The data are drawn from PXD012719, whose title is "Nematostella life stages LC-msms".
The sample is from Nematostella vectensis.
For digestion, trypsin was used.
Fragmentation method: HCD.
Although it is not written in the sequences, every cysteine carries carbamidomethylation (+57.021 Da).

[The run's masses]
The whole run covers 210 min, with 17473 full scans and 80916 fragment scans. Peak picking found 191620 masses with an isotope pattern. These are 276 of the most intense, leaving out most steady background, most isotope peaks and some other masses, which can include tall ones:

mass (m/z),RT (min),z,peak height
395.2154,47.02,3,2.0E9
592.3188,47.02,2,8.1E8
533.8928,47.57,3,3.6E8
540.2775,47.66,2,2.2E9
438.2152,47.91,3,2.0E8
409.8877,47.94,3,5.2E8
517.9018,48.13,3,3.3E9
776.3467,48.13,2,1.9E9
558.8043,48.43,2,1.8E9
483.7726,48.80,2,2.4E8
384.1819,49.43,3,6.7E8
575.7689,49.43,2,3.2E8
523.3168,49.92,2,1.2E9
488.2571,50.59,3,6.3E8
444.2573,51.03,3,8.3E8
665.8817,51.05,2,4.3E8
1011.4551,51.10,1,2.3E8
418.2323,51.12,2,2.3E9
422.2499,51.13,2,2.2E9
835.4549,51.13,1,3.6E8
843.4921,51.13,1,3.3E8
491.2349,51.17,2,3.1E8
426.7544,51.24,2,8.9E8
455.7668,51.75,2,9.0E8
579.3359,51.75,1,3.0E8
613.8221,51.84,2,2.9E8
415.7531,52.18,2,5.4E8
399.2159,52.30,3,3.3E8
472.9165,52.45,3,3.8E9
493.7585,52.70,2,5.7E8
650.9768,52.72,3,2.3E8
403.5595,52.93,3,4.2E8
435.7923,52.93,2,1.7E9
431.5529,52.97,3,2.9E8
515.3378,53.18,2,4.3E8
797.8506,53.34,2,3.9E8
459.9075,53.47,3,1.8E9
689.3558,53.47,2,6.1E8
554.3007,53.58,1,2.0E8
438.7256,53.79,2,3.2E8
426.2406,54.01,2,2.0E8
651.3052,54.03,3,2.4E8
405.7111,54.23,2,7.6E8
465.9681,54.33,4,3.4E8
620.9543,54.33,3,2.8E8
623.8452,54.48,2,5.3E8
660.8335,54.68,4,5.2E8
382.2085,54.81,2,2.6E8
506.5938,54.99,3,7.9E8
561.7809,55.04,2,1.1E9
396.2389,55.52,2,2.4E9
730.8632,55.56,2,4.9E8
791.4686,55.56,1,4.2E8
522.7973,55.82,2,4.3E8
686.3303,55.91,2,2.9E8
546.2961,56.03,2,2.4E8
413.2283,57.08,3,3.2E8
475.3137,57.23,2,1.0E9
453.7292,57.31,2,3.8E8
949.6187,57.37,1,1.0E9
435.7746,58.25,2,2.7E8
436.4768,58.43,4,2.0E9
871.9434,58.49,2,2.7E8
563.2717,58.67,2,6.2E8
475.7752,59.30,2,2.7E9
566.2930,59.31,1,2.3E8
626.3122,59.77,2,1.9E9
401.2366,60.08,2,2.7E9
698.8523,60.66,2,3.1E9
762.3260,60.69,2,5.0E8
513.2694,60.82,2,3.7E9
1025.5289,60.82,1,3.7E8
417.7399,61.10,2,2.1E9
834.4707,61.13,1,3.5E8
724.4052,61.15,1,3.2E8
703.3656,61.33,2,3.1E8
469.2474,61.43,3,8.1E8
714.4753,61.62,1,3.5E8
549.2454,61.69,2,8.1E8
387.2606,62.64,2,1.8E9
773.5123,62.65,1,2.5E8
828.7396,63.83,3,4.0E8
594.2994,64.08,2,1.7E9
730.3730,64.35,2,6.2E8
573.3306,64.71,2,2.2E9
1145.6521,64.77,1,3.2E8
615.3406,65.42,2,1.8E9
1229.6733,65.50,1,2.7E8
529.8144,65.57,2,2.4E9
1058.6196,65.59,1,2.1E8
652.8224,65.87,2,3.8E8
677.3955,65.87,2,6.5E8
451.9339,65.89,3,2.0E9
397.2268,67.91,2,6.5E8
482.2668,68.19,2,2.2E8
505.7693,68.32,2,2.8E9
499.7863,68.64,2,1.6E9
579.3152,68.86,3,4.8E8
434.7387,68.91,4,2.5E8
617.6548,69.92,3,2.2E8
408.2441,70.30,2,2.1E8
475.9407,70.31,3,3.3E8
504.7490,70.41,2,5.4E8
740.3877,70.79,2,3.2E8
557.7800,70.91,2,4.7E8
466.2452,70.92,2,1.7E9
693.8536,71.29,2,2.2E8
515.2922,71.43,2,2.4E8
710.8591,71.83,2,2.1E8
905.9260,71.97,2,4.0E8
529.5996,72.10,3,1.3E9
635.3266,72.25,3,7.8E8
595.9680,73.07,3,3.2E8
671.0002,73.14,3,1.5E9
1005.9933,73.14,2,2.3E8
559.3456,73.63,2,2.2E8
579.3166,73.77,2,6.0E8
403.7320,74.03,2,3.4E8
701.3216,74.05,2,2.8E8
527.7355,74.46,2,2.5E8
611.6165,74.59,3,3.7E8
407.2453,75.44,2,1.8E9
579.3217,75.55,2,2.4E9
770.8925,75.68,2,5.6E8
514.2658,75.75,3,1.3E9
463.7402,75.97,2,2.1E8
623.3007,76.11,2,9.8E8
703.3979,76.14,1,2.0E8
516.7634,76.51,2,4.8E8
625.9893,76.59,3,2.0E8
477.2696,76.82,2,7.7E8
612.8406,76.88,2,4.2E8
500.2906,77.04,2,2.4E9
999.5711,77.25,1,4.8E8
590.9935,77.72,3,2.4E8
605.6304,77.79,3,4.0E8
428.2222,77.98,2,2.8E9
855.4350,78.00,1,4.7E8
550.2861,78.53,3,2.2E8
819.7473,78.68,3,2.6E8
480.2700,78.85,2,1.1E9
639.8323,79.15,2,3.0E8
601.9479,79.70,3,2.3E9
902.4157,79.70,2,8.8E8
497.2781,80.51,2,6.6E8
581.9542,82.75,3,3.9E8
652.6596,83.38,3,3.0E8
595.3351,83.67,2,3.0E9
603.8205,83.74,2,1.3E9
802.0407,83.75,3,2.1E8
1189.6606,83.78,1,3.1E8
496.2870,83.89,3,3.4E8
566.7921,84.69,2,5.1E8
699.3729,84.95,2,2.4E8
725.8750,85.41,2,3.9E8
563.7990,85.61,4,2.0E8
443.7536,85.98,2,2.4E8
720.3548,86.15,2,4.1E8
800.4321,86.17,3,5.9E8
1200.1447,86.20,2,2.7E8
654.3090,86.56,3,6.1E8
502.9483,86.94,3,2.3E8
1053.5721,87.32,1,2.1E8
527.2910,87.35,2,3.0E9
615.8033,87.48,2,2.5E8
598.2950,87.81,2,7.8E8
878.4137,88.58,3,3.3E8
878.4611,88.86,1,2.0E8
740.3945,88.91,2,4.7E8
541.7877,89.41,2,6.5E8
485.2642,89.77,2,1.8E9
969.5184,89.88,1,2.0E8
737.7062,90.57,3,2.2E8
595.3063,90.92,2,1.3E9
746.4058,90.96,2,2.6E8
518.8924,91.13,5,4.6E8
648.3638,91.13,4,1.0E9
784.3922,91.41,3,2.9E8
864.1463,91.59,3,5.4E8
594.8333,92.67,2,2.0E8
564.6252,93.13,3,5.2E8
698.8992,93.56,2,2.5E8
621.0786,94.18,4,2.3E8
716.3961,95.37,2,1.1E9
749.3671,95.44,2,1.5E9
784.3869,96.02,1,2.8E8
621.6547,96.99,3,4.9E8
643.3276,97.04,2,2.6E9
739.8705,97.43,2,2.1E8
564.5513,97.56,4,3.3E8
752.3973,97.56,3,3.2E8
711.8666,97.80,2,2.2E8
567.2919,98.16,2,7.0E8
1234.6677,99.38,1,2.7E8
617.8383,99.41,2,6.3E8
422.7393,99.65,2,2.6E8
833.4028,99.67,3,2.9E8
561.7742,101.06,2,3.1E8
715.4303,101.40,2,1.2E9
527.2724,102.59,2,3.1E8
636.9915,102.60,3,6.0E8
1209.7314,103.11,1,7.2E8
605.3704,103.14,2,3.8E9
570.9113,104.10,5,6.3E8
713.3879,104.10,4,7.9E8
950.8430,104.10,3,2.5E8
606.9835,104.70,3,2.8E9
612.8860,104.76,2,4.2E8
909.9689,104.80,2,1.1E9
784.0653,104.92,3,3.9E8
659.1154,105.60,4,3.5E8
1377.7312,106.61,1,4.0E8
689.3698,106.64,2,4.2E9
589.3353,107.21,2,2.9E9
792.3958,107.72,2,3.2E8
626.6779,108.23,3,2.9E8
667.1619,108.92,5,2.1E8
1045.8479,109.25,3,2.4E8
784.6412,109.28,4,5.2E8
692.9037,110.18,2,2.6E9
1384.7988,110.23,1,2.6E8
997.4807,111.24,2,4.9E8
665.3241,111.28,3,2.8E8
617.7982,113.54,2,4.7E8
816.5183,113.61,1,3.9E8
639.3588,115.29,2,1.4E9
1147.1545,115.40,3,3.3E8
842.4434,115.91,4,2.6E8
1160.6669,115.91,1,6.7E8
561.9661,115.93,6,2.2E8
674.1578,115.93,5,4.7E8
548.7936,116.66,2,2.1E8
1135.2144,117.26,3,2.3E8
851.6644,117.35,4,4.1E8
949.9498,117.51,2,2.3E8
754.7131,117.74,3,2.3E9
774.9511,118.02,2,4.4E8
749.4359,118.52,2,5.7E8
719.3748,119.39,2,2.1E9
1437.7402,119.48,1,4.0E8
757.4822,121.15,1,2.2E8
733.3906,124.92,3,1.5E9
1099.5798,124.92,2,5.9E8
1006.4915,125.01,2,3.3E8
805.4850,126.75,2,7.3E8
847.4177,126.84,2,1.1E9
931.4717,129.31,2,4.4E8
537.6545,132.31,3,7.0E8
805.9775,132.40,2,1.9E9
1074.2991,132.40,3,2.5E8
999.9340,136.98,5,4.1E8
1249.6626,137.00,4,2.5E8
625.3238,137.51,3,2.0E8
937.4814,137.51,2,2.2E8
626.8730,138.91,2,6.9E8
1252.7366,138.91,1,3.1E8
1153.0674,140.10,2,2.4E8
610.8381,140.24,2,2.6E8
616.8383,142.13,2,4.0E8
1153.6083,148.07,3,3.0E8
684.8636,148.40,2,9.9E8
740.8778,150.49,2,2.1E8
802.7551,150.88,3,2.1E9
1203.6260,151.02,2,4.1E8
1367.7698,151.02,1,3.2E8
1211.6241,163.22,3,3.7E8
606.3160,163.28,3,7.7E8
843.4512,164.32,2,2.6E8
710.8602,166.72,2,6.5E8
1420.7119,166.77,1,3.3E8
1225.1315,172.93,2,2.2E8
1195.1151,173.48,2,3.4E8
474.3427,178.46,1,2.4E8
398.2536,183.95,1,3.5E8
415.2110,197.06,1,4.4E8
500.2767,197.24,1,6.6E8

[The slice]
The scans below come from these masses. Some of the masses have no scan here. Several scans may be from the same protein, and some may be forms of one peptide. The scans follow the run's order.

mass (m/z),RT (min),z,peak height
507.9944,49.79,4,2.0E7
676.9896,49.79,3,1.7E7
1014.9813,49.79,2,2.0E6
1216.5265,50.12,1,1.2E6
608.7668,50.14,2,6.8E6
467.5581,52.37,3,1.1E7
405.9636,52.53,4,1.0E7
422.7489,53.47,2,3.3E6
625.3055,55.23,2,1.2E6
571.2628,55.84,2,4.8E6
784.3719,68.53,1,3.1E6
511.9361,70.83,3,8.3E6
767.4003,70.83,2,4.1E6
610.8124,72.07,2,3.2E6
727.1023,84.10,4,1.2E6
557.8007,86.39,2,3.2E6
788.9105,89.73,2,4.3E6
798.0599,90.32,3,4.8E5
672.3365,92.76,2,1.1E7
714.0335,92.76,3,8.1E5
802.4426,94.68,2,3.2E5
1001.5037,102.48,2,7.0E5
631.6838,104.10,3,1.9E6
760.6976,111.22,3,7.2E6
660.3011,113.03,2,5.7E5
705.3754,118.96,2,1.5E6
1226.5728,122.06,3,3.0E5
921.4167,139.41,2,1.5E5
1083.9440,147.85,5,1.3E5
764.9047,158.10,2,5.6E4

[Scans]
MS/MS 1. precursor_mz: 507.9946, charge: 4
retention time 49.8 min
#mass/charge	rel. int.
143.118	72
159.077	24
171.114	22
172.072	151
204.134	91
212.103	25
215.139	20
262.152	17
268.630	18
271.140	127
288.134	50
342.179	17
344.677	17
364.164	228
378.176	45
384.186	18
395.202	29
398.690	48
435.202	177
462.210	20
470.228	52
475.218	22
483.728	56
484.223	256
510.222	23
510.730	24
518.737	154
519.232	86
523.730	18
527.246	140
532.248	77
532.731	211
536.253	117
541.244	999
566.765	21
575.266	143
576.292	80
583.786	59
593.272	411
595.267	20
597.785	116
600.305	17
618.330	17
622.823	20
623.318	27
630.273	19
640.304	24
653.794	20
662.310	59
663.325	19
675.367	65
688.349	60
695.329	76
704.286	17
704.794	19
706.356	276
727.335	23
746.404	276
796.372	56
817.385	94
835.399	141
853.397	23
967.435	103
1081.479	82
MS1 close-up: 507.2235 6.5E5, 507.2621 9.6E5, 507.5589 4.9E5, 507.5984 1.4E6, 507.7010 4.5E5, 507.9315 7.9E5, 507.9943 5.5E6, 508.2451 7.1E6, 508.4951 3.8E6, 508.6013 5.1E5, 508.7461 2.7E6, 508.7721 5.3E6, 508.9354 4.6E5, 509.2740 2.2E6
Sequences that fit:
#1 TGVHHYTGNNIELGTACGK, probability 99%
Marked peaks:
y2: 204.134
y3: 364.164
y4: 435.202
y5: 536.253
y5++: 268.630
y6: 593.272
y7: 706.356
y8: 835.399
b2: 159.077
b4: 395.202
b6: 695.329
b7: 796.372
b7++: 398.690
b8: 853.397
b9: 967.435
b9++: 484.223
b10: 1081.479
b10++: 541.244
b11++: 597.785
b12++: 662.310
y6-H2O: 575.266
y6-H2O++: 288.134
y7-H2O: 688.349
y7-H2O++: 344.677
y8-H2O: 817.385
b9-H2O++: 475.218
b10-NH3++: 532.731
b12-NH3++: 653.794
LG-CO internal: 143.118
LG internal: 171.114
GN internal: 172.072
NNI internal: 342.179

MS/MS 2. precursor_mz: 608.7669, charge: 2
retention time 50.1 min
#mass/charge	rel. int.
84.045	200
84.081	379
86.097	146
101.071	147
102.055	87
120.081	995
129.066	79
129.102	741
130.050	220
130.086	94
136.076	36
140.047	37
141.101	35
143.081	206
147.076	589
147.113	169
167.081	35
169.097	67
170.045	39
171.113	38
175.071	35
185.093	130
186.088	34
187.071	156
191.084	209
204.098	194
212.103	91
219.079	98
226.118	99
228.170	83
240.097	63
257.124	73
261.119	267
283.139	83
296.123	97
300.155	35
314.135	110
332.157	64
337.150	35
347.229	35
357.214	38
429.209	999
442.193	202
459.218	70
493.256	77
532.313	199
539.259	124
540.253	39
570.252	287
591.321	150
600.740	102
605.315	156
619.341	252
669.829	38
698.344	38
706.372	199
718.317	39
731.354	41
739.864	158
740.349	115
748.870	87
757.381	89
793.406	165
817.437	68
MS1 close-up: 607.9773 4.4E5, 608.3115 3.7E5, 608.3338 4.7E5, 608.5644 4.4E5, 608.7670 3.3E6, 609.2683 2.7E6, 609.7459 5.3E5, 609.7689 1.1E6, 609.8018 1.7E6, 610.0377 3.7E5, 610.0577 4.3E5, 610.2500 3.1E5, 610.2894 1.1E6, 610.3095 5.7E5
Sequences that fit:
#1 SMPSEQQPAGGQ, probability 99%
Marked peaks:
y1: 147.076
y2: 204.098
y3: 261.119
y4: 332.157
y5: 429.209
b2: 219.079
y1-H2O: 129.066
y1-NH3: 130.050
y2-H2O: 186.088
y2-NH3: 187.071
a2: 191.084
PAG internal: 226.118
PAGG internal: 283.139
PSE-H2O internal: 296.123
PSE internal: 314.135
PSEQ internal: 442.193
PSEQQ internal: 570.252
imm. E-H2O: 84.045
imm. Q: 101.071
imm. E: 102.055

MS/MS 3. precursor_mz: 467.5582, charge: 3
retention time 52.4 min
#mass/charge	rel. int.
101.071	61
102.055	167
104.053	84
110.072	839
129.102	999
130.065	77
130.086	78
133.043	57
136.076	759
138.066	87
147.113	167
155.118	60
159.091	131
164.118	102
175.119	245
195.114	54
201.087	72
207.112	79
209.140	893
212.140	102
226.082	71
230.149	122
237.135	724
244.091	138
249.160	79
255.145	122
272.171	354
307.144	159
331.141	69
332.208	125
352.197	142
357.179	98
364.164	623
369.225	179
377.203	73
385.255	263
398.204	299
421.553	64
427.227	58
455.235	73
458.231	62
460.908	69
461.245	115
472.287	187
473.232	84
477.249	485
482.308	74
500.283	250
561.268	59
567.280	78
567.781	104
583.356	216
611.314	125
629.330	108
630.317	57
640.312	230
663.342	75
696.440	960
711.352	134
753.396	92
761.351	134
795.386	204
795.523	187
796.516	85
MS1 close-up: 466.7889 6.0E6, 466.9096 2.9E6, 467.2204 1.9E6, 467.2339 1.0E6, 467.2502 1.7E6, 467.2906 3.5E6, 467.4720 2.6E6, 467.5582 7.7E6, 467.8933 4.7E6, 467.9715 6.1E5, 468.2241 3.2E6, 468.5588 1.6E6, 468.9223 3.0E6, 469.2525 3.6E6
Sequences that fit:
#1 MKETAEAYLGCK, probability 99%
Marked peaks:
y1: 147.113
y2: 307.144
y3: 364.164
y4: 477.249
y5: 640.312
y6: 711.352
b5: 561.268
b7: 761.351
y1-H2O: 129.102
y1-NH3: 130.086
LGC internal: 331.141
imm. E: 102.055
imm. M: 104.053
imm. C(cam): 133.043
imm. Y: 136.076

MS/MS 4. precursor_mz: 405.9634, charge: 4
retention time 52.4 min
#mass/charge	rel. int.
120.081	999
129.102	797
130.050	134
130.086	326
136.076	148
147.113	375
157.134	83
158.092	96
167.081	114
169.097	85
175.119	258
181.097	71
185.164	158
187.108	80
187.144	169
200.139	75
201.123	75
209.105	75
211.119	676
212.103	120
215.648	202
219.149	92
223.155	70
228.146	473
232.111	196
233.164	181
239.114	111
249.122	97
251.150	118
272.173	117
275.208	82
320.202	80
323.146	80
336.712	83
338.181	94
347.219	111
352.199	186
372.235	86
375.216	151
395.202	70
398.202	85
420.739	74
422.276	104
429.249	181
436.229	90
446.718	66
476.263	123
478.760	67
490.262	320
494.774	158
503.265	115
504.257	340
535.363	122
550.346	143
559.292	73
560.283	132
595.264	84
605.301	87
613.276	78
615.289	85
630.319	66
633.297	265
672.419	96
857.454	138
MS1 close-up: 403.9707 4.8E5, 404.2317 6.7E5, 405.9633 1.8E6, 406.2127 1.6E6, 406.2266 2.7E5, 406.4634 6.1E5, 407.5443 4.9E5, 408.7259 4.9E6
Sequences that fit:
#1 ARFEEMNAHLFKK, probability 99%
Marked peaks:
y1: 147.113
y2: 275.208
y3: 422.276
y4: 535.363
y5: 672.419
y5++: 336.712
y6++: 372.235
y7++: 429.249
y8++: 494.774
y9++: 559.292
b2: 228.146
b3: 375.216
b4: 504.257
b5: 633.297
y1-H2O: 129.102
y1-NH3: 130.086
y7-NH3++: 420.739
b2-NH3: 211.119
b5-H2O: 615.289
a3: 347.219
a4: 476.263
a5: 605.301
AH internal: 209.105
HL-CO internal: 223.155
HL internal: 251.150
NAH internal: 323.146
NAHL internal: 436.229
imm. F: 120.081

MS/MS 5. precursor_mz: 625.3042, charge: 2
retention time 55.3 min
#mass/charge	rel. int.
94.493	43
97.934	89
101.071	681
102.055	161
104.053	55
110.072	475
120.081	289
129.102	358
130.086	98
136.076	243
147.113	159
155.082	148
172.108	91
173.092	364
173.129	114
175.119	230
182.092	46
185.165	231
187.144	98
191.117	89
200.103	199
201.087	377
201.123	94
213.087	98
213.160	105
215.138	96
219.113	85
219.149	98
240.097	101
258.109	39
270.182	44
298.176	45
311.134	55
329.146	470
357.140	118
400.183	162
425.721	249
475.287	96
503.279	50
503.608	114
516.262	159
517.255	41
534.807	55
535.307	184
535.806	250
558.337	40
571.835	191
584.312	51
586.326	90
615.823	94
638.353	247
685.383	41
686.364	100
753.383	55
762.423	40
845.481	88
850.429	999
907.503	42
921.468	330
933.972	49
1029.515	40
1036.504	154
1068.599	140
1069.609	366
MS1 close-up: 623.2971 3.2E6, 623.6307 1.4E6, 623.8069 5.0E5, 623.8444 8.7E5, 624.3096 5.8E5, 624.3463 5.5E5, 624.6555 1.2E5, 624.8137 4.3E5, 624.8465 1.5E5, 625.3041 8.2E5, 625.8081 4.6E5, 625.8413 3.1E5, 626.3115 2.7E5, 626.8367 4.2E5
Sequences that fit:
#1 AEQAPDYGSALK, probability 99%
Marked peaks:
y1: 147.113
y5: 475.287
y6: 638.353
y7: 753.383
y8: 850.429
y8++: 425.721
y9: 921.468
b2: 201.087
b3: 329.146
b4: 400.183
y1-H2O: 129.102
y1-NH3: 130.086
y10-H2O++: 516.262
b3-H2O: 311.134
a2: 173.092
imm. Q: 101.071
imm. E: 102.055
imm. Y: 136.076

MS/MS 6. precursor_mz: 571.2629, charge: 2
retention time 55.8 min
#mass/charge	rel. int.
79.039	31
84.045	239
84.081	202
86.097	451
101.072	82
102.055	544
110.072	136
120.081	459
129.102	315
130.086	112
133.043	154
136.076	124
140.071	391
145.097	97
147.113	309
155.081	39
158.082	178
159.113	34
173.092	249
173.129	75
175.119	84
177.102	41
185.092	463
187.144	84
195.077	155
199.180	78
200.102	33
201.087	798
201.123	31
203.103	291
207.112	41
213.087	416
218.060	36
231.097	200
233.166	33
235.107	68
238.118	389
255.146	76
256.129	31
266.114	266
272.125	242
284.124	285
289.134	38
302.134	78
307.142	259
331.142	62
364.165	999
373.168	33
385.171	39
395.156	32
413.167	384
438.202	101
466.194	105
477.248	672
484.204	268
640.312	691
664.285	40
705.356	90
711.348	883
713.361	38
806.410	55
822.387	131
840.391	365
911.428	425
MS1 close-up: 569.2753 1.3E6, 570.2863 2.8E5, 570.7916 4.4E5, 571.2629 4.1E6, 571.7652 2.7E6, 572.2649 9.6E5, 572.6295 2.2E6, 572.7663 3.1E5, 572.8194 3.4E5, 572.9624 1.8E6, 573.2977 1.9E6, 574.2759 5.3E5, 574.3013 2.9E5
Compared with scan 3, this peptide measures about 259.14 Da lighter. The peaks in common include that scan's y1, y2, y3, y4, y5 and y6. Moved by the same mass: scan 3's b5 to 302.134 (b3 here).
Sequences that fit:
#1 ETAEAYLGCK, probability 99%
Marked peaks:
y1: 147.113
y2: 307.142
y3: 364.165
y4: 477.248
y5: 640.312
y6: 711.348
y7: 840.391
y8: 911.428
b2: 231.097
b3: 302.134
y1-H2O: 129.102
y1-NH3: 130.086
y2-H2O: 289.134
y7-H2O: 822.387
b2-H2O: 213.087
b3-H2O: 284.124
b4-H2O: 413.167
b5-H2O: 484.204
a1: 102.055
a2: 203.103
TA-CO internal: 145.097
TA-H2O internal: 155.081
TA internal: 173.092
AE internal: 201.087
AY-CO internal: 207.112
GC internal: 218.060
AY internal: 235.107
AEA internal: 272.125
LGC internal: 331.142
TAEA internal: 373.168
imm. E-H2O: 84.045
imm. K-NH3: 84.081
imm. L/I: 86.097
imm. C(cam): 133.043
imm. Y: 136.076

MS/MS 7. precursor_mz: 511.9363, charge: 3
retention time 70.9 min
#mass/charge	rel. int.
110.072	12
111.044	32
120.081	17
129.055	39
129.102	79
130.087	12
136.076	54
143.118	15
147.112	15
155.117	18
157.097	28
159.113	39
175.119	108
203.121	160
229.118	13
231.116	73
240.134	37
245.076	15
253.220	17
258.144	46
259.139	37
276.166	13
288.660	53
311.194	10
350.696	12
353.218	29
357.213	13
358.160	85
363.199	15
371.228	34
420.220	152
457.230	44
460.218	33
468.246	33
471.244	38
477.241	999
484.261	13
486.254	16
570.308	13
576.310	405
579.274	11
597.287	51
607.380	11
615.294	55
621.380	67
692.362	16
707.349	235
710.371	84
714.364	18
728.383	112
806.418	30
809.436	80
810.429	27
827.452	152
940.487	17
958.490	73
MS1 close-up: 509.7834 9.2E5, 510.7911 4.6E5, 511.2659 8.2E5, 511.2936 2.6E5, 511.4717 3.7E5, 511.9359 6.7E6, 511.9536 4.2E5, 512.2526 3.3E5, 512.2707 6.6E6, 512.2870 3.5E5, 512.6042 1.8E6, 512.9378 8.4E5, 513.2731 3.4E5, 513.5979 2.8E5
Sequences that fit:
#1 EKIDEIVMVGGSTR, probability 99%
Marked peaks:
y1: 175.119
y2: 276.166
y3: 363.199
y4: 420.220
y5: 477.241
y6: 576.310
y6++: 288.660
y7: 707.349
y8: 806.418
b2: 258.144
b3: 371.228
b4: 486.254
b5: 615.294
b6: 728.383
b7: 827.452
b8: 958.490
y2-NH3: 259.139
y5-NH3: 460.218
b2-H2O: 240.134
b3-H2O: 353.218
b4-H2O: 468.246
b5-H2O: 597.287
b6-H2O: 710.371
b7-H2O: 809.436
b7-NH3: 810.429
b8-H2O: 940.487
VG-CO internal: 129.102
VG internal: 157.097
VM-CO internal: 203.121
ID internal: 229.118
VM internal: 231.116
DE internal: 245.076
KID internal: 357.213
IDE internal: 358.160
DEIV internal: 457.230
IDEI internal: 471.244

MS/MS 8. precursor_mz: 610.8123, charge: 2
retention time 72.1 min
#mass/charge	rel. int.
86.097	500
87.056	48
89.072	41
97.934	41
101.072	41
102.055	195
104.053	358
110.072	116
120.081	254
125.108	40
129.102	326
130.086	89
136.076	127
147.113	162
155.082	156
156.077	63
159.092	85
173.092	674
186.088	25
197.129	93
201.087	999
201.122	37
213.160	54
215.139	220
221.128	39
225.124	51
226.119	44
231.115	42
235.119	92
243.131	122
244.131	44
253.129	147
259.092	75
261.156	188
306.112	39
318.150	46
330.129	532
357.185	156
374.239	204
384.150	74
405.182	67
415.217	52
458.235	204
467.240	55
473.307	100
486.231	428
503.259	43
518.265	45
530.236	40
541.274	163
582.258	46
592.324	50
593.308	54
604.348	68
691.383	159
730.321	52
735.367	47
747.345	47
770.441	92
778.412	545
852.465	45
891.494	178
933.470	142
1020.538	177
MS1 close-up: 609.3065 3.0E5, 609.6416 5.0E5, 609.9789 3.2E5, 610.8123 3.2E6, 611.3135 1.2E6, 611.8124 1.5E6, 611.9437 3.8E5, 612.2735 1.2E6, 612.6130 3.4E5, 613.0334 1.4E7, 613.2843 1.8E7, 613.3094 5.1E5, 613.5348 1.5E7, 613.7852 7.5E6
Sequences that fit:
#1 AEEISSMVLNK, probability 99%
Marked peaks:
y1: 147.113
y2: 261.156
y3: 374.239
y4: 473.307
y5: 604.348
y6: 691.383
y7: 778.412
y8: 891.494
y9: 1020.538
b2: 201.087
b3: 330.129
y1-H2O: 129.102
y1-NH3: 130.086
y2-NH3: 244.131
a2: 173.092
IS internal: 201.122
VL internal: 213.160
EI-CO internal: 215.139
EI-H2O internal: 225.124
MV internal: 231.115
EI internal: 243.131
EE internal: 259.092
SSM internal: 306.112
SMV internal: 318.150
SSMV internal: 405.182
imm. L/I: 86.097
imm. N: 87.056
imm. E: 102.055
imm. M: 104.053

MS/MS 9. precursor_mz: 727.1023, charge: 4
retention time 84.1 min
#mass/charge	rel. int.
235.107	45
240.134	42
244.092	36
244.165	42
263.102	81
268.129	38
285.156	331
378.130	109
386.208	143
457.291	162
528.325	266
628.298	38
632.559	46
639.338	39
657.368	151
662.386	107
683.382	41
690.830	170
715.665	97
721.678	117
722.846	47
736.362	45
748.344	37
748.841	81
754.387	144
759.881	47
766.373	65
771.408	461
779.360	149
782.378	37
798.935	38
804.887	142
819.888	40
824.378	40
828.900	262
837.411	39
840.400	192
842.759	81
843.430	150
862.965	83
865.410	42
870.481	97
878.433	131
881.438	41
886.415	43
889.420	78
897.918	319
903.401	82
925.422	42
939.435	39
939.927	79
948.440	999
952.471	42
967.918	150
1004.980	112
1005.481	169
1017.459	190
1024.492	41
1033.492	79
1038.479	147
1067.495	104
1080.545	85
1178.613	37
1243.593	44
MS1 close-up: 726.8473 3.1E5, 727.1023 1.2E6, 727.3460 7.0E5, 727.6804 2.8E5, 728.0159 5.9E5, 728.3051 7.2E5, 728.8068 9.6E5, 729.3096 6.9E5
Sequences that fit:
#1 FDDPGVKDDMKHWSFEVVNEAGRPK picked at isotope +2, probability 99%
Marked peaks:
y2: 244.165
y4: 457.291
y5: 528.325
y6: 657.368
y7: 771.408
y7++: 386.208
y8: 870.481
y13++: 759.881
y18+++: 715.665
y22+++: 842.759
b2: 263.102
b3: 378.130
b15++: 903.401
b16++: 967.918
b17++: 1017.459
y7-NH3: 754.387
a2: 235.107

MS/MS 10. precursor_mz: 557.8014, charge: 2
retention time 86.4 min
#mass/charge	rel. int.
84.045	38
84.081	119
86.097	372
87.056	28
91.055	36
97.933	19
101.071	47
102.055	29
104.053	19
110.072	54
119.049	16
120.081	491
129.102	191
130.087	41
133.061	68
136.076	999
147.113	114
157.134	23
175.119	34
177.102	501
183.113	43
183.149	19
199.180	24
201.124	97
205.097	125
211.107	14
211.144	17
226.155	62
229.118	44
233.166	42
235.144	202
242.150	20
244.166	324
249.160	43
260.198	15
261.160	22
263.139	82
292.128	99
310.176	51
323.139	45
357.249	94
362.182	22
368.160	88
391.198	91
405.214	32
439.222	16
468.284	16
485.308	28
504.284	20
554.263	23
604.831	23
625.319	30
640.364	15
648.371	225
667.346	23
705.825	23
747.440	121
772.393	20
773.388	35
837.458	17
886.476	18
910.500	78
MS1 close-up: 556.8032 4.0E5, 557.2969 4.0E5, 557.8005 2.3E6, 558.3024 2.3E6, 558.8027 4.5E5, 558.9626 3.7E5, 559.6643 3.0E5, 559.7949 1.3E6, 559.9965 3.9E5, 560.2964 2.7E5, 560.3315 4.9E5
Sequences that fit: none found

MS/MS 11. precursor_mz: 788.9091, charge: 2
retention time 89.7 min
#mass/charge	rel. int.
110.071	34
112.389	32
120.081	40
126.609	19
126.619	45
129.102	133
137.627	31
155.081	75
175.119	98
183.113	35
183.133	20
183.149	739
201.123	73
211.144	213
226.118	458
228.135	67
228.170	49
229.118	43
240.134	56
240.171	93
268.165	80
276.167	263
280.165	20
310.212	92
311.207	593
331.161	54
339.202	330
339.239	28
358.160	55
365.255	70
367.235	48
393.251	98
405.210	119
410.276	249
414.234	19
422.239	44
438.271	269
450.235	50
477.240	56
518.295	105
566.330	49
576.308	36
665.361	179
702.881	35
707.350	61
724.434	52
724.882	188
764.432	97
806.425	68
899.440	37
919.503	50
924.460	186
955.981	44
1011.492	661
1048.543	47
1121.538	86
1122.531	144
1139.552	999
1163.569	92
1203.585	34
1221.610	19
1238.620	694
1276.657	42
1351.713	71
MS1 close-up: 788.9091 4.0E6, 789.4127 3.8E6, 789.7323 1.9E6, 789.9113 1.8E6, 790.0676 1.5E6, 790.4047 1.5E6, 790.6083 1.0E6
Sequences that fit:
#1 [Carbamyl]-EKIDEIVMVGGSTR, probability 25%
#2 none of these, probability 75%
Marked peaks:
y1: 175.119
y2: 276.167
y5: 477.240
y6: 576.308
y7: 707.350
y8: 806.425
y9: 919.503
y10: 1048.543
y11: 1163.569
y12: 1276.657
y13++: 702.881
b3: 414.234

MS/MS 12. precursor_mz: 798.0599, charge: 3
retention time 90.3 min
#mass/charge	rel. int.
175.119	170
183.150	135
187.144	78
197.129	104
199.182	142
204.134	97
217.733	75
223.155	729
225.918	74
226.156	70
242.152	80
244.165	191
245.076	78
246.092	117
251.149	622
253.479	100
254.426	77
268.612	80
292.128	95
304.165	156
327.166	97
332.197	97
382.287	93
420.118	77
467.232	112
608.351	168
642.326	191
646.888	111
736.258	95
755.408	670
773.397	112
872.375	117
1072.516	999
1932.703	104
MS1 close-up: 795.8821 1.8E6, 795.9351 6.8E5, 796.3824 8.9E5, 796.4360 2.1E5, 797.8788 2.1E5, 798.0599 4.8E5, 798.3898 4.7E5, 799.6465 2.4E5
Sequences that fit: unassigned

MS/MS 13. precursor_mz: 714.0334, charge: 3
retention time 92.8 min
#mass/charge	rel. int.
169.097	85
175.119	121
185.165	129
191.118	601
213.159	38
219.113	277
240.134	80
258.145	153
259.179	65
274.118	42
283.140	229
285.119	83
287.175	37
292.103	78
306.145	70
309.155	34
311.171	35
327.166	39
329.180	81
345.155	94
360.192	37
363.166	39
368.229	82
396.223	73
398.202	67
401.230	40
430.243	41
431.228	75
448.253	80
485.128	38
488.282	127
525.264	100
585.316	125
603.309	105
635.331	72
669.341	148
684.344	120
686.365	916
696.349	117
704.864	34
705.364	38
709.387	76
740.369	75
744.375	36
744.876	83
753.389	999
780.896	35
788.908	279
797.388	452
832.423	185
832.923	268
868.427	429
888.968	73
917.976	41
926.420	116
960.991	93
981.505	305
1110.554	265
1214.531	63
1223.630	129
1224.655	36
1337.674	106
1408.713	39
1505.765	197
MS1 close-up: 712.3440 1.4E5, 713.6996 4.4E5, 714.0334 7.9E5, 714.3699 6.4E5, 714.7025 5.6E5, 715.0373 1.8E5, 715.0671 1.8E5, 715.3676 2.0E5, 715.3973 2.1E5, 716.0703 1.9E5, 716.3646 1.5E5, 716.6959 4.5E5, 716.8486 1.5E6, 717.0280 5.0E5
Sequences that fit:
#1 AFSGLSAPANLELAGHDELAR picked at isotope +1, probability 99%
Marked peaks:
y1: 175.119
y4: 488.282
y5: 603.309
y6: 740.369
y7: 797.388
y8: 868.427
y9: 981.505
y10: 1110.554
y11: 1223.630
y12: 1337.674
y12++: 669.341
y13: 1408.713
y13++: 704.864
y14: 1505.765
y14++: 753.389
y15++: 788.908
y16++: 832.423
y17++: 888.968
y19++: 960.991
b2: 219.113
b3: 306.145
b4: 363.166
y13-NH3++: 696.349
y14-H2O++: 744.375
y14-NH3++: 744.876
b4-H2O: 345.155
a2: 191.118
AP internal: 169.097
APA internal: 240.134
SGL internal: 258.145
PAN internal: 283.140
SAPA internal: 327.166
GLSA internal: 329.180
PANL internal: 396.223
PANLE internal: 525.264
y13++ iso1: 705.364
y16++ iso1: 832.923

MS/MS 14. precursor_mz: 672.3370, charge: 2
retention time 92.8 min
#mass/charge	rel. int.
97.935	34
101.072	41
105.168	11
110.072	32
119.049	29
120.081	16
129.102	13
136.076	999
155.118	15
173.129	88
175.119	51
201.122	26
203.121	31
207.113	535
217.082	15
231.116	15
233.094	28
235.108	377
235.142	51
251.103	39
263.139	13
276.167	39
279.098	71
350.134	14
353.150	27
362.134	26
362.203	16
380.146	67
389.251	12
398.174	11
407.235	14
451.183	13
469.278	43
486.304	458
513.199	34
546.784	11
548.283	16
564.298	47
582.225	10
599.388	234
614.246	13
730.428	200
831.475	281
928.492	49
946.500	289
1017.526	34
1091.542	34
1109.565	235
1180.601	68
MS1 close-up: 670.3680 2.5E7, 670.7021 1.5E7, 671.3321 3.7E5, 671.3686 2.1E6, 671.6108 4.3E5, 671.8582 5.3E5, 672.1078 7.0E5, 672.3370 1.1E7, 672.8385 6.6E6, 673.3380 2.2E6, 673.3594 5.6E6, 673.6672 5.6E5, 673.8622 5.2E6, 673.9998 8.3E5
Sequences that fit:
#1 YAYDTMLPITR, probability 99%
Marked peaks:
y1: 175.119
y2: 276.167
y3: 389.251
y4: 486.304
y5: 599.388
y6: 730.428
y7: 831.475
y8: 946.500
y9: 1109.565
y10: 1180.601
b2: 235.108
b3: 398.174
b4: 513.199
b5: 614.246
y4-NH3: 469.278
y7-H2O++: 407.235
y8-H2O: 928.492
a2: 207.113
DT internal: 217.082
TM internal: 233.094
YD-CO internal: 251.103
YD internal: 279.098
AYD internal: 350.134
YDT-H2O internal: 362.134
YDT internal: 380.146
AYDT internal: 451.183
imm. Y: 136.076

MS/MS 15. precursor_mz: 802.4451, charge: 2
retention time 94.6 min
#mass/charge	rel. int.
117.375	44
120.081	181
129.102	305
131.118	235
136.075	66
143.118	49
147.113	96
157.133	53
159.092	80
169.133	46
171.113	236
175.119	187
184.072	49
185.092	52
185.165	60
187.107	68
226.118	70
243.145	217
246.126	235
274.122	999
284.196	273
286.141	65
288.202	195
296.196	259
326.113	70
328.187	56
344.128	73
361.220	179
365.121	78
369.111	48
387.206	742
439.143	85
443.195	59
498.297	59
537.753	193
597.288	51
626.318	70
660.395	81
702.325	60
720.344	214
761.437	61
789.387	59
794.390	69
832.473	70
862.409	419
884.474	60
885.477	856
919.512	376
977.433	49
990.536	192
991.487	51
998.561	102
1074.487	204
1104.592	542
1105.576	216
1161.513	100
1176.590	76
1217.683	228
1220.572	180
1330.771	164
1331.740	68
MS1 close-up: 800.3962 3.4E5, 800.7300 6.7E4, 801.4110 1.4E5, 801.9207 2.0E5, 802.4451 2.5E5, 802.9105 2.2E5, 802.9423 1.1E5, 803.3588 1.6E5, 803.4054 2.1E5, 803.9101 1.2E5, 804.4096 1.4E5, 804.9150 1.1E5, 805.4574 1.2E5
Sequences that fit:
#1 ICLINASATGTEILK, probability 90%
Marked peaks:
y1: 147.113
y6: 660.395
y7: 761.437
y8: 832.473
y9: 919.512
y10: 990.536
y11: 1104.592
y12: 1217.683
y13: 1330.771
b2: 274.122
b3: 387.206
y1-H2O: 129.102
a2: 246.126

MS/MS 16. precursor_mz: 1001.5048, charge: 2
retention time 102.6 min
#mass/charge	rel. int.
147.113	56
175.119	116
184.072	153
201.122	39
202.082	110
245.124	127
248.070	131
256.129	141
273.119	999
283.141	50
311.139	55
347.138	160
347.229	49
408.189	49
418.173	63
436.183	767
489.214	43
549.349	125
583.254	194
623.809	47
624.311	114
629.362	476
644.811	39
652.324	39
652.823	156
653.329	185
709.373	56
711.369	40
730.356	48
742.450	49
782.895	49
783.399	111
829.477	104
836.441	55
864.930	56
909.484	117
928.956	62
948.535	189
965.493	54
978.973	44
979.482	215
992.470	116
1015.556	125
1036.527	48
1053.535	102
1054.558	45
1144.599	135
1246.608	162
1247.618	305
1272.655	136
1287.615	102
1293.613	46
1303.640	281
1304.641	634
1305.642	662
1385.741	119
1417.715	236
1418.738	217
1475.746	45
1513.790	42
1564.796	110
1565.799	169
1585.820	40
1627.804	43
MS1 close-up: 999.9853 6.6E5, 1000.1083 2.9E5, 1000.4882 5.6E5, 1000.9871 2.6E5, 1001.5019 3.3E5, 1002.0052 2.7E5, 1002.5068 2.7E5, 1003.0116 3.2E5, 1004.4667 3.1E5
Sequences that fit:
#1 SCVAAQLQEWSLPNATVK, probability 99%
Marked peaks:
y1: 147.113
y3: 347.229
y6: 629.362
y7: 742.450
y8: 829.477
y9: 1015.556
y10: 1144.599
y11: 1272.655
y12: 1385.741
y13: 1513.790
b2: 248.070
b3: 347.138
b4: 418.173
b5: 489.214
b7: 730.356

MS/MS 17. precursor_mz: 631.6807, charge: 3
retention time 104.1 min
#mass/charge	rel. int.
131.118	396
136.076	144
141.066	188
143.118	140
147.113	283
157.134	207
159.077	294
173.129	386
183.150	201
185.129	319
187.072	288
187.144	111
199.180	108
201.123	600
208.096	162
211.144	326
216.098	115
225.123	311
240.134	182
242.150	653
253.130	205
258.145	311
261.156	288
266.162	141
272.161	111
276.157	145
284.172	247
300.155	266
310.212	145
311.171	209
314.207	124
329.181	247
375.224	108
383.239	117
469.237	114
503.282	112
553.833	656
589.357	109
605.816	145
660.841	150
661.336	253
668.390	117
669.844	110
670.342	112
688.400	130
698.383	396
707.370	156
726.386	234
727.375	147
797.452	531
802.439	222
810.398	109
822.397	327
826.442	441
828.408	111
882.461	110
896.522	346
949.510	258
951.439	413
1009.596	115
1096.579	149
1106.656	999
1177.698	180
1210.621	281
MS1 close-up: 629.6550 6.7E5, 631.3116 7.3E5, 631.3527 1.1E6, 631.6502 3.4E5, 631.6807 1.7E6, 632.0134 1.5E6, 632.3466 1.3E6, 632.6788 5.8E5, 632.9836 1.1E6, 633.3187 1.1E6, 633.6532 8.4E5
Sequences that fit:
#1 IQSLLQNFFNGKELNK, probability 99%
Marked peaks:
y1: 147.113
y2: 261.156
y4: 503.282
y6: 688.400
y7: 802.439
y8: 949.510
y9: 1096.579
y10: 1210.621
y10++: 605.816
y11++: 669.844
y12++: 726.386
y14++: 826.442
b2: 242.150
b3: 329.181
b7: 797.452
y11-H2O++: 660.841
y11-NH3++: 661.336
b2-NH3: 225.123
b3-H2O: 311.171
SLL internal: 314.207
y11++ iso1: 670.342

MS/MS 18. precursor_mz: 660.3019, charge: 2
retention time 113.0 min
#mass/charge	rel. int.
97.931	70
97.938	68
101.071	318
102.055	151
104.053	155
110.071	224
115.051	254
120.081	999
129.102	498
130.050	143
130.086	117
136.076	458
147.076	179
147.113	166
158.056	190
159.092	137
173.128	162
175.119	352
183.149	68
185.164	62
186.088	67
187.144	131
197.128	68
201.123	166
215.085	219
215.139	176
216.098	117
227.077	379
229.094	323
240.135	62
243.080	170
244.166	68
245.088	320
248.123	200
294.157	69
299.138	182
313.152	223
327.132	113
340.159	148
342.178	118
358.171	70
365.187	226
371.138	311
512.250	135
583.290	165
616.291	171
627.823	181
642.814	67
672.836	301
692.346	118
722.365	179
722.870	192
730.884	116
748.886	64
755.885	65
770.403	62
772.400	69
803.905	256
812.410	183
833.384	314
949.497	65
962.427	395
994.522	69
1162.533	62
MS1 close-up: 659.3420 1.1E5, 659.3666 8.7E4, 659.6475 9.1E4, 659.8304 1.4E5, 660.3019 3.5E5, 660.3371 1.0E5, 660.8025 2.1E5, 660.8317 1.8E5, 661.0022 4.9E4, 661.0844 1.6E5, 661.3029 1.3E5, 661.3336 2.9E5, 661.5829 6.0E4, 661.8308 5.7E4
Sequences that fit:
#1 [Carbamyl]-NSLESYAFSMK, probability 90%
Marked peaks:
y1: 147.113
y3: 365.187
y4: 512.250
y5: 583.290
y7: 833.384
y8: 962.427
y10: 1162.533
b1: 158.056
b2: 245.088
b3: 358.171
y1-H2O: 129.102
y1-NH3: 130.086
b2-H2O: 227.077
b3-H2O: 340.159
imm. E: 102.055
imm. M: 104.053
imm. F: 120.081
imm. Y: 136.076

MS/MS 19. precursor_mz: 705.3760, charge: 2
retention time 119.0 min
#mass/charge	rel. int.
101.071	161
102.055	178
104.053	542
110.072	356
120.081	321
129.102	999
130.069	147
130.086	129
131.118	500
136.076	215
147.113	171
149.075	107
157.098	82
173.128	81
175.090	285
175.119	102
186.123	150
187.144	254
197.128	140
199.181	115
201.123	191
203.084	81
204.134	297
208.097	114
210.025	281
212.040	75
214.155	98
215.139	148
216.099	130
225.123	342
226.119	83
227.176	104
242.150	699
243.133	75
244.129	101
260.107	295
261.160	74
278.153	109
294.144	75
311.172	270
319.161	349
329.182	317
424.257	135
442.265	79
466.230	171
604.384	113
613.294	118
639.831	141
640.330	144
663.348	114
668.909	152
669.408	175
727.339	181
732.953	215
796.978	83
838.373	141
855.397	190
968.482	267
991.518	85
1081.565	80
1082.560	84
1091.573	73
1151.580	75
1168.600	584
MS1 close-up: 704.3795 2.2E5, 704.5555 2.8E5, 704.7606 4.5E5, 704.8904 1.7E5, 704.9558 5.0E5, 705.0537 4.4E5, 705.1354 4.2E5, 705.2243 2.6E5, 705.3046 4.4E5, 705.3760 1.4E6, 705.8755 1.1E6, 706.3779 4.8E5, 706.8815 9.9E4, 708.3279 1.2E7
Relative to scan 17, this peptide measures about 483.28 Da lighter. Shared peaks include scan 17's b2, b3 and y1. Moved by the same mass: scan 17's y7 to 319.161 (y3 here), y8 to 466.230 (y4 here), y9 to 613.294 (y5 here), y10 to 727.339 (y6 here).
Sequences that fit:
#1 IQSLLQNFFN[Deamidated]GK, probability 99%
Marked peaks:
y1: 147.113
y2: 204.134
y3: 319.161
y4: 466.230
y5: 613.294
y6: 727.339
y7: 855.397
y8: 968.482
y9: 1081.565
y10: 1168.600
b2: 242.150
b3: 329.182
b4: 442.265
b9: 1091.573
y1-H2O: 129.102
y1-NH3: 130.086
y2-H2O: 186.123
y7-NH3: 838.373
y10-NH3: 1151.580
y11-H2O++: 639.831
b2-NH3: 225.123
b3-H2O: 311.172
b4-H2O: 424.257
a2: 214.155
SL-CO internal: 173.128
LL-CO internal: 199.181
SL internal: 201.123
QS internal: 216.099
LL internal: 227.176
imm. Q: 101.071
imm. F: 120.081
y11-H2O++ iso1: 640.330
y9 iso1: 1082.560

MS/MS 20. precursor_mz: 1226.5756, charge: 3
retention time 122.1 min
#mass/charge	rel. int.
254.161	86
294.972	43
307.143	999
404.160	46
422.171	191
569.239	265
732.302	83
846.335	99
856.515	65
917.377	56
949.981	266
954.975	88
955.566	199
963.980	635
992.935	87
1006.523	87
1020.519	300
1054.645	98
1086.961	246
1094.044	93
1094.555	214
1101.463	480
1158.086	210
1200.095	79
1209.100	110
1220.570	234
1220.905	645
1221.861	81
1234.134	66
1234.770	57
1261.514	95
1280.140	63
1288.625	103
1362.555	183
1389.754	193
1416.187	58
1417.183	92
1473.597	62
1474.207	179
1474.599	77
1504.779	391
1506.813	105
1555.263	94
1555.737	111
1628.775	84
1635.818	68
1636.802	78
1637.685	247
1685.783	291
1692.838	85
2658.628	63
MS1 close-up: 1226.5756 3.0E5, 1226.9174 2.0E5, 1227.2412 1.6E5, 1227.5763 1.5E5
Sequences that fit:
#1 RPYGVGLLVVGYDDMGPHIFQTCPSANYFDCK picked at isotope +1, probability 99%
Marked peaks:
y2: 307.143
y3: 422.171
y4: 569.239
y5: 732.302
y6: 846.335
y7: 917.377
y9: 1101.463
y11: 1362.555
y13: 1637.685
y16++: 992.935
y18++: 1086.961
b2: 254.161
b9: 955.566
b10: 1054.645
b13: 1389.754
b14: 1504.779
b15: 1635.818
b16: 1692.838
b18++: 963.980
b19++: 1020.519
b20++: 1094.044
b21++: 1158.086
b23++: 1288.625
b26++: 1416.187
b30++: 1685.783
y3-H2O: 404.160
b18-H2O++: 954.975
b22-NH3++: 1200.095
precursor-NH3+++: 1220.570
b20++ iso1: 1094.555
precursor-NH3+++ iso1: 1220.905

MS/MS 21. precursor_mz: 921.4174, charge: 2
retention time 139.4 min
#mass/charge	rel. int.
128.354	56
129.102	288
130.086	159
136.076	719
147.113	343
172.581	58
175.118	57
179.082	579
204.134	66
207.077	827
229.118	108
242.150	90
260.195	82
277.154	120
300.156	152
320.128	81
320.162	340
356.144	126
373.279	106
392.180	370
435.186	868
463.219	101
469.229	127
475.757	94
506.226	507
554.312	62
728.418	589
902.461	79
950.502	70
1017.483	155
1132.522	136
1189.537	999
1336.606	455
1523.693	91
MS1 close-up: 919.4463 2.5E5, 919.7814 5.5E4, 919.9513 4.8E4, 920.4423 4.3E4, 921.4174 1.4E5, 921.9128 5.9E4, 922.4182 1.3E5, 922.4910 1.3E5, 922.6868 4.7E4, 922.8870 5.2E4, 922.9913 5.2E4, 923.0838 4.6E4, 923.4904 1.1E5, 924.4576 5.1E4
Sequences that fit:
#1 [Carbamyl]-YLDAFGDCEPEELIK, probability 90%
Marked peaks:
y1: 147.113
y2: 260.195
y3: 373.279
y6: 728.418
y8: 1017.483
y9: 1132.522
y10: 1189.537
y11: 1336.606
b1: 207.077
b2: 320.162
b3: 435.186
b4: 506.226
y1-H2O: 129.102
y1-NH3: 130.086
a1: 179.082
LD internal: 229.118
LDA internal: 300.156
EPE internal: 356.144
PEEL internal: 469.229
imm. Y: 136.076

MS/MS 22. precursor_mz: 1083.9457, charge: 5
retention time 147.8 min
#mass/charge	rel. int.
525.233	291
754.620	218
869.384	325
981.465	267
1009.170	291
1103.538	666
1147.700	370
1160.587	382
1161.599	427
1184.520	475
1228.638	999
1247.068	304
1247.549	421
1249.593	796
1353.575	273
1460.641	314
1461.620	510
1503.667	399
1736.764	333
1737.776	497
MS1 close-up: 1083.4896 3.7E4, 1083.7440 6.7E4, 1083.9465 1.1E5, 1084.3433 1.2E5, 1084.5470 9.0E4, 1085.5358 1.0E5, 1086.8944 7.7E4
Sequences that fit: none found

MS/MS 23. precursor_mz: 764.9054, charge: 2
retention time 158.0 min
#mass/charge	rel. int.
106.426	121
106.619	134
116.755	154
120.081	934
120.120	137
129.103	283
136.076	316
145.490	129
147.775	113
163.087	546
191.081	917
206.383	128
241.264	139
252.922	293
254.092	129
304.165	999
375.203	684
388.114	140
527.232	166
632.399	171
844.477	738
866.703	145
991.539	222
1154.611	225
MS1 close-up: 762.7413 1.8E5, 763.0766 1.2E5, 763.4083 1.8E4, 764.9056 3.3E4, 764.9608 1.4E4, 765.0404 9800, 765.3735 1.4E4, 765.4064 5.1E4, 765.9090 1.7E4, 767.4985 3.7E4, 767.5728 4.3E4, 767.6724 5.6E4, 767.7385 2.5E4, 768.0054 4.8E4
Sequences that fit:
#1 [Carbamyl]-FIAYFPDITTVAK, probability 90%
Marked peaks:
y6: 632.399
y8: 844.477
y9: 991.539
y10: 1154.611
b1: 191.081
b2: 304.165
b3: 375.203
y1-H2O: 129.103
a1: 163.087
imm. F: 120.081
imm. Y: 136.076

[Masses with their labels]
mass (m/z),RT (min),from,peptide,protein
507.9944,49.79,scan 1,TGVHHYTGNNIELGTACGK,Large ribosomal subunit protein eL30 (A7RQD8)
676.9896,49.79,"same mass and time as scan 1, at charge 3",TGVHHYTGNNIELGTACGK,Large ribosomal subunit protein eL30 (A7RQD8)
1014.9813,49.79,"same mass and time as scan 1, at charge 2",TGVHHYTGNNIELGTACGK,Large ribosomal subunit protein eL30 (A7RQD8)
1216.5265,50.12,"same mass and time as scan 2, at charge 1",SMPSEQQPAGGQ,Large ribosomal subunit protein eL30 (A7RQD8)
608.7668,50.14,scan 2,SMPSEQQPAGGQ,Large ribosomal subunit protein eL30 (A7RQD8)
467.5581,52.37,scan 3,MKETAEAYLGCK,Heat shock protein 70 (A7T144)
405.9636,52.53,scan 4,ARFEEMNAHLFKK,Heat shock protein 70 (A7T144)
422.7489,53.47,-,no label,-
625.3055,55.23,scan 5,AEQAPDYGSALK,Activating signal cointegrator 1 complex subunit 3 (A7RPC5)
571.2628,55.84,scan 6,ETAEAYLGCK,Heat shock protein 70 (A7T144)
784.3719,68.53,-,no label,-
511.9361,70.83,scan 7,EKIDEIVMVGGSTR,Heat shock protein 70 (A7T144)
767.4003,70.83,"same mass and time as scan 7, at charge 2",EKIDEIVMVGGSTR,Heat shock protein 70 (A7T144)
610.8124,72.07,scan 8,AEEISSMVLNK,Heat shock protein 70 (A7T144)
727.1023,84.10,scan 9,FDDPGVKDDMKHWSFEVVNEAGRPK picked at isotope +2,Heat shock protein 70 (A7T144)
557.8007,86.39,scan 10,no label,-
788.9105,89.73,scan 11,[Carbamyl]-EKIDEIVMVGGSTR (only a guess),"Heat shock protein 70 (A7T144), if the peptide is right"
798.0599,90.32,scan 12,no label,-
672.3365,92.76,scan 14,YAYDTMLPITR,Proteasome subunit alpha type (A7SI51)
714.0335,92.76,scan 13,AFSGLSAPANLELAGHDELAR picked at isotope +1,Activating signal cointegrator 1 complex subunit 3 (A7RPC5)
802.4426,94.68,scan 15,ICLINASATGTEILK,NEDD8-activating enzyme E1 regulatory subunit (A7RV71)
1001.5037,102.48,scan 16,SCVAAQLQEWSLPNATVK,NEDD8-activating enzyme E1 regulatory subunit (A7RV71)
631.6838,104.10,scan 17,IQSLLQNFFNGKELNK,Heat shock protein 70 (A7T144)
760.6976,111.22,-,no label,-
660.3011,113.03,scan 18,[Carbamyl]-NSLESYAFSMK,Heat shock protein 70 (A7T144)
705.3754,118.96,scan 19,IQSLLQNFFN[Deamidated]GK,Heat shock protein 70 (A7T144)
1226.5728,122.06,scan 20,RPYGVGLLVVGYDDMGPHIFQTCPSANYFDCK picked at isotope +1,Proteasome subunit alpha type (A7SI51)
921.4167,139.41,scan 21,[Carbamyl]-YLDAFGDCEPEELIK,Proteasome subunit alpha type (A7SI51)
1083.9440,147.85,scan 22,no label,-
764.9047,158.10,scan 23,[Carbamyl]-FIAYFPDITTVAK,Isochorismatase-like domain-containing protein (A7RJ93)

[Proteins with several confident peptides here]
- Scans 1 and 2: 2 peptides of Large ribosomal subunit protein eL30 (NEMVEDRAFT_v1g180772, A7RQD8). These scans cover residues 69-87 and 107-118 of its 118 residues.
- Scans 3, 4, 6, 7, 8, 9, 17, 18 and 19: 9 peptides of Heat shock protein 70 (NEMVEDRAFT_v1g195315, A7T144). These scans cover residues 78-102, 116-138, 300-312, 330-343, 347-362 and 541-551 of its 653 residues. Scan 11 may belong here too.
- Scans 5 and 13: 2 peptides of Activating signal cointegrator 1 complex subunit 3 (NEMVEDRAFT_v1g88887, A7RPC5). These scans cover residues 12-32 and 755-766 of its 2187 residues.
- Scans 14, 20 and 21: 3 peptides of Proteasome subunit alpha type (NEMVEDRAFT_v1g10968, A7SI51). These scans cover residues 96-106, 125-156 and 174-188 of its 232 residues.
- Scans 15 and 16: 2 peptides of NEDD8-activating enzyme E1 regulatory subunit (NEMVEDRAFT_v1g182319, A7RV71). These scans cover residues 32-46 and 458-475 of its 534 residues.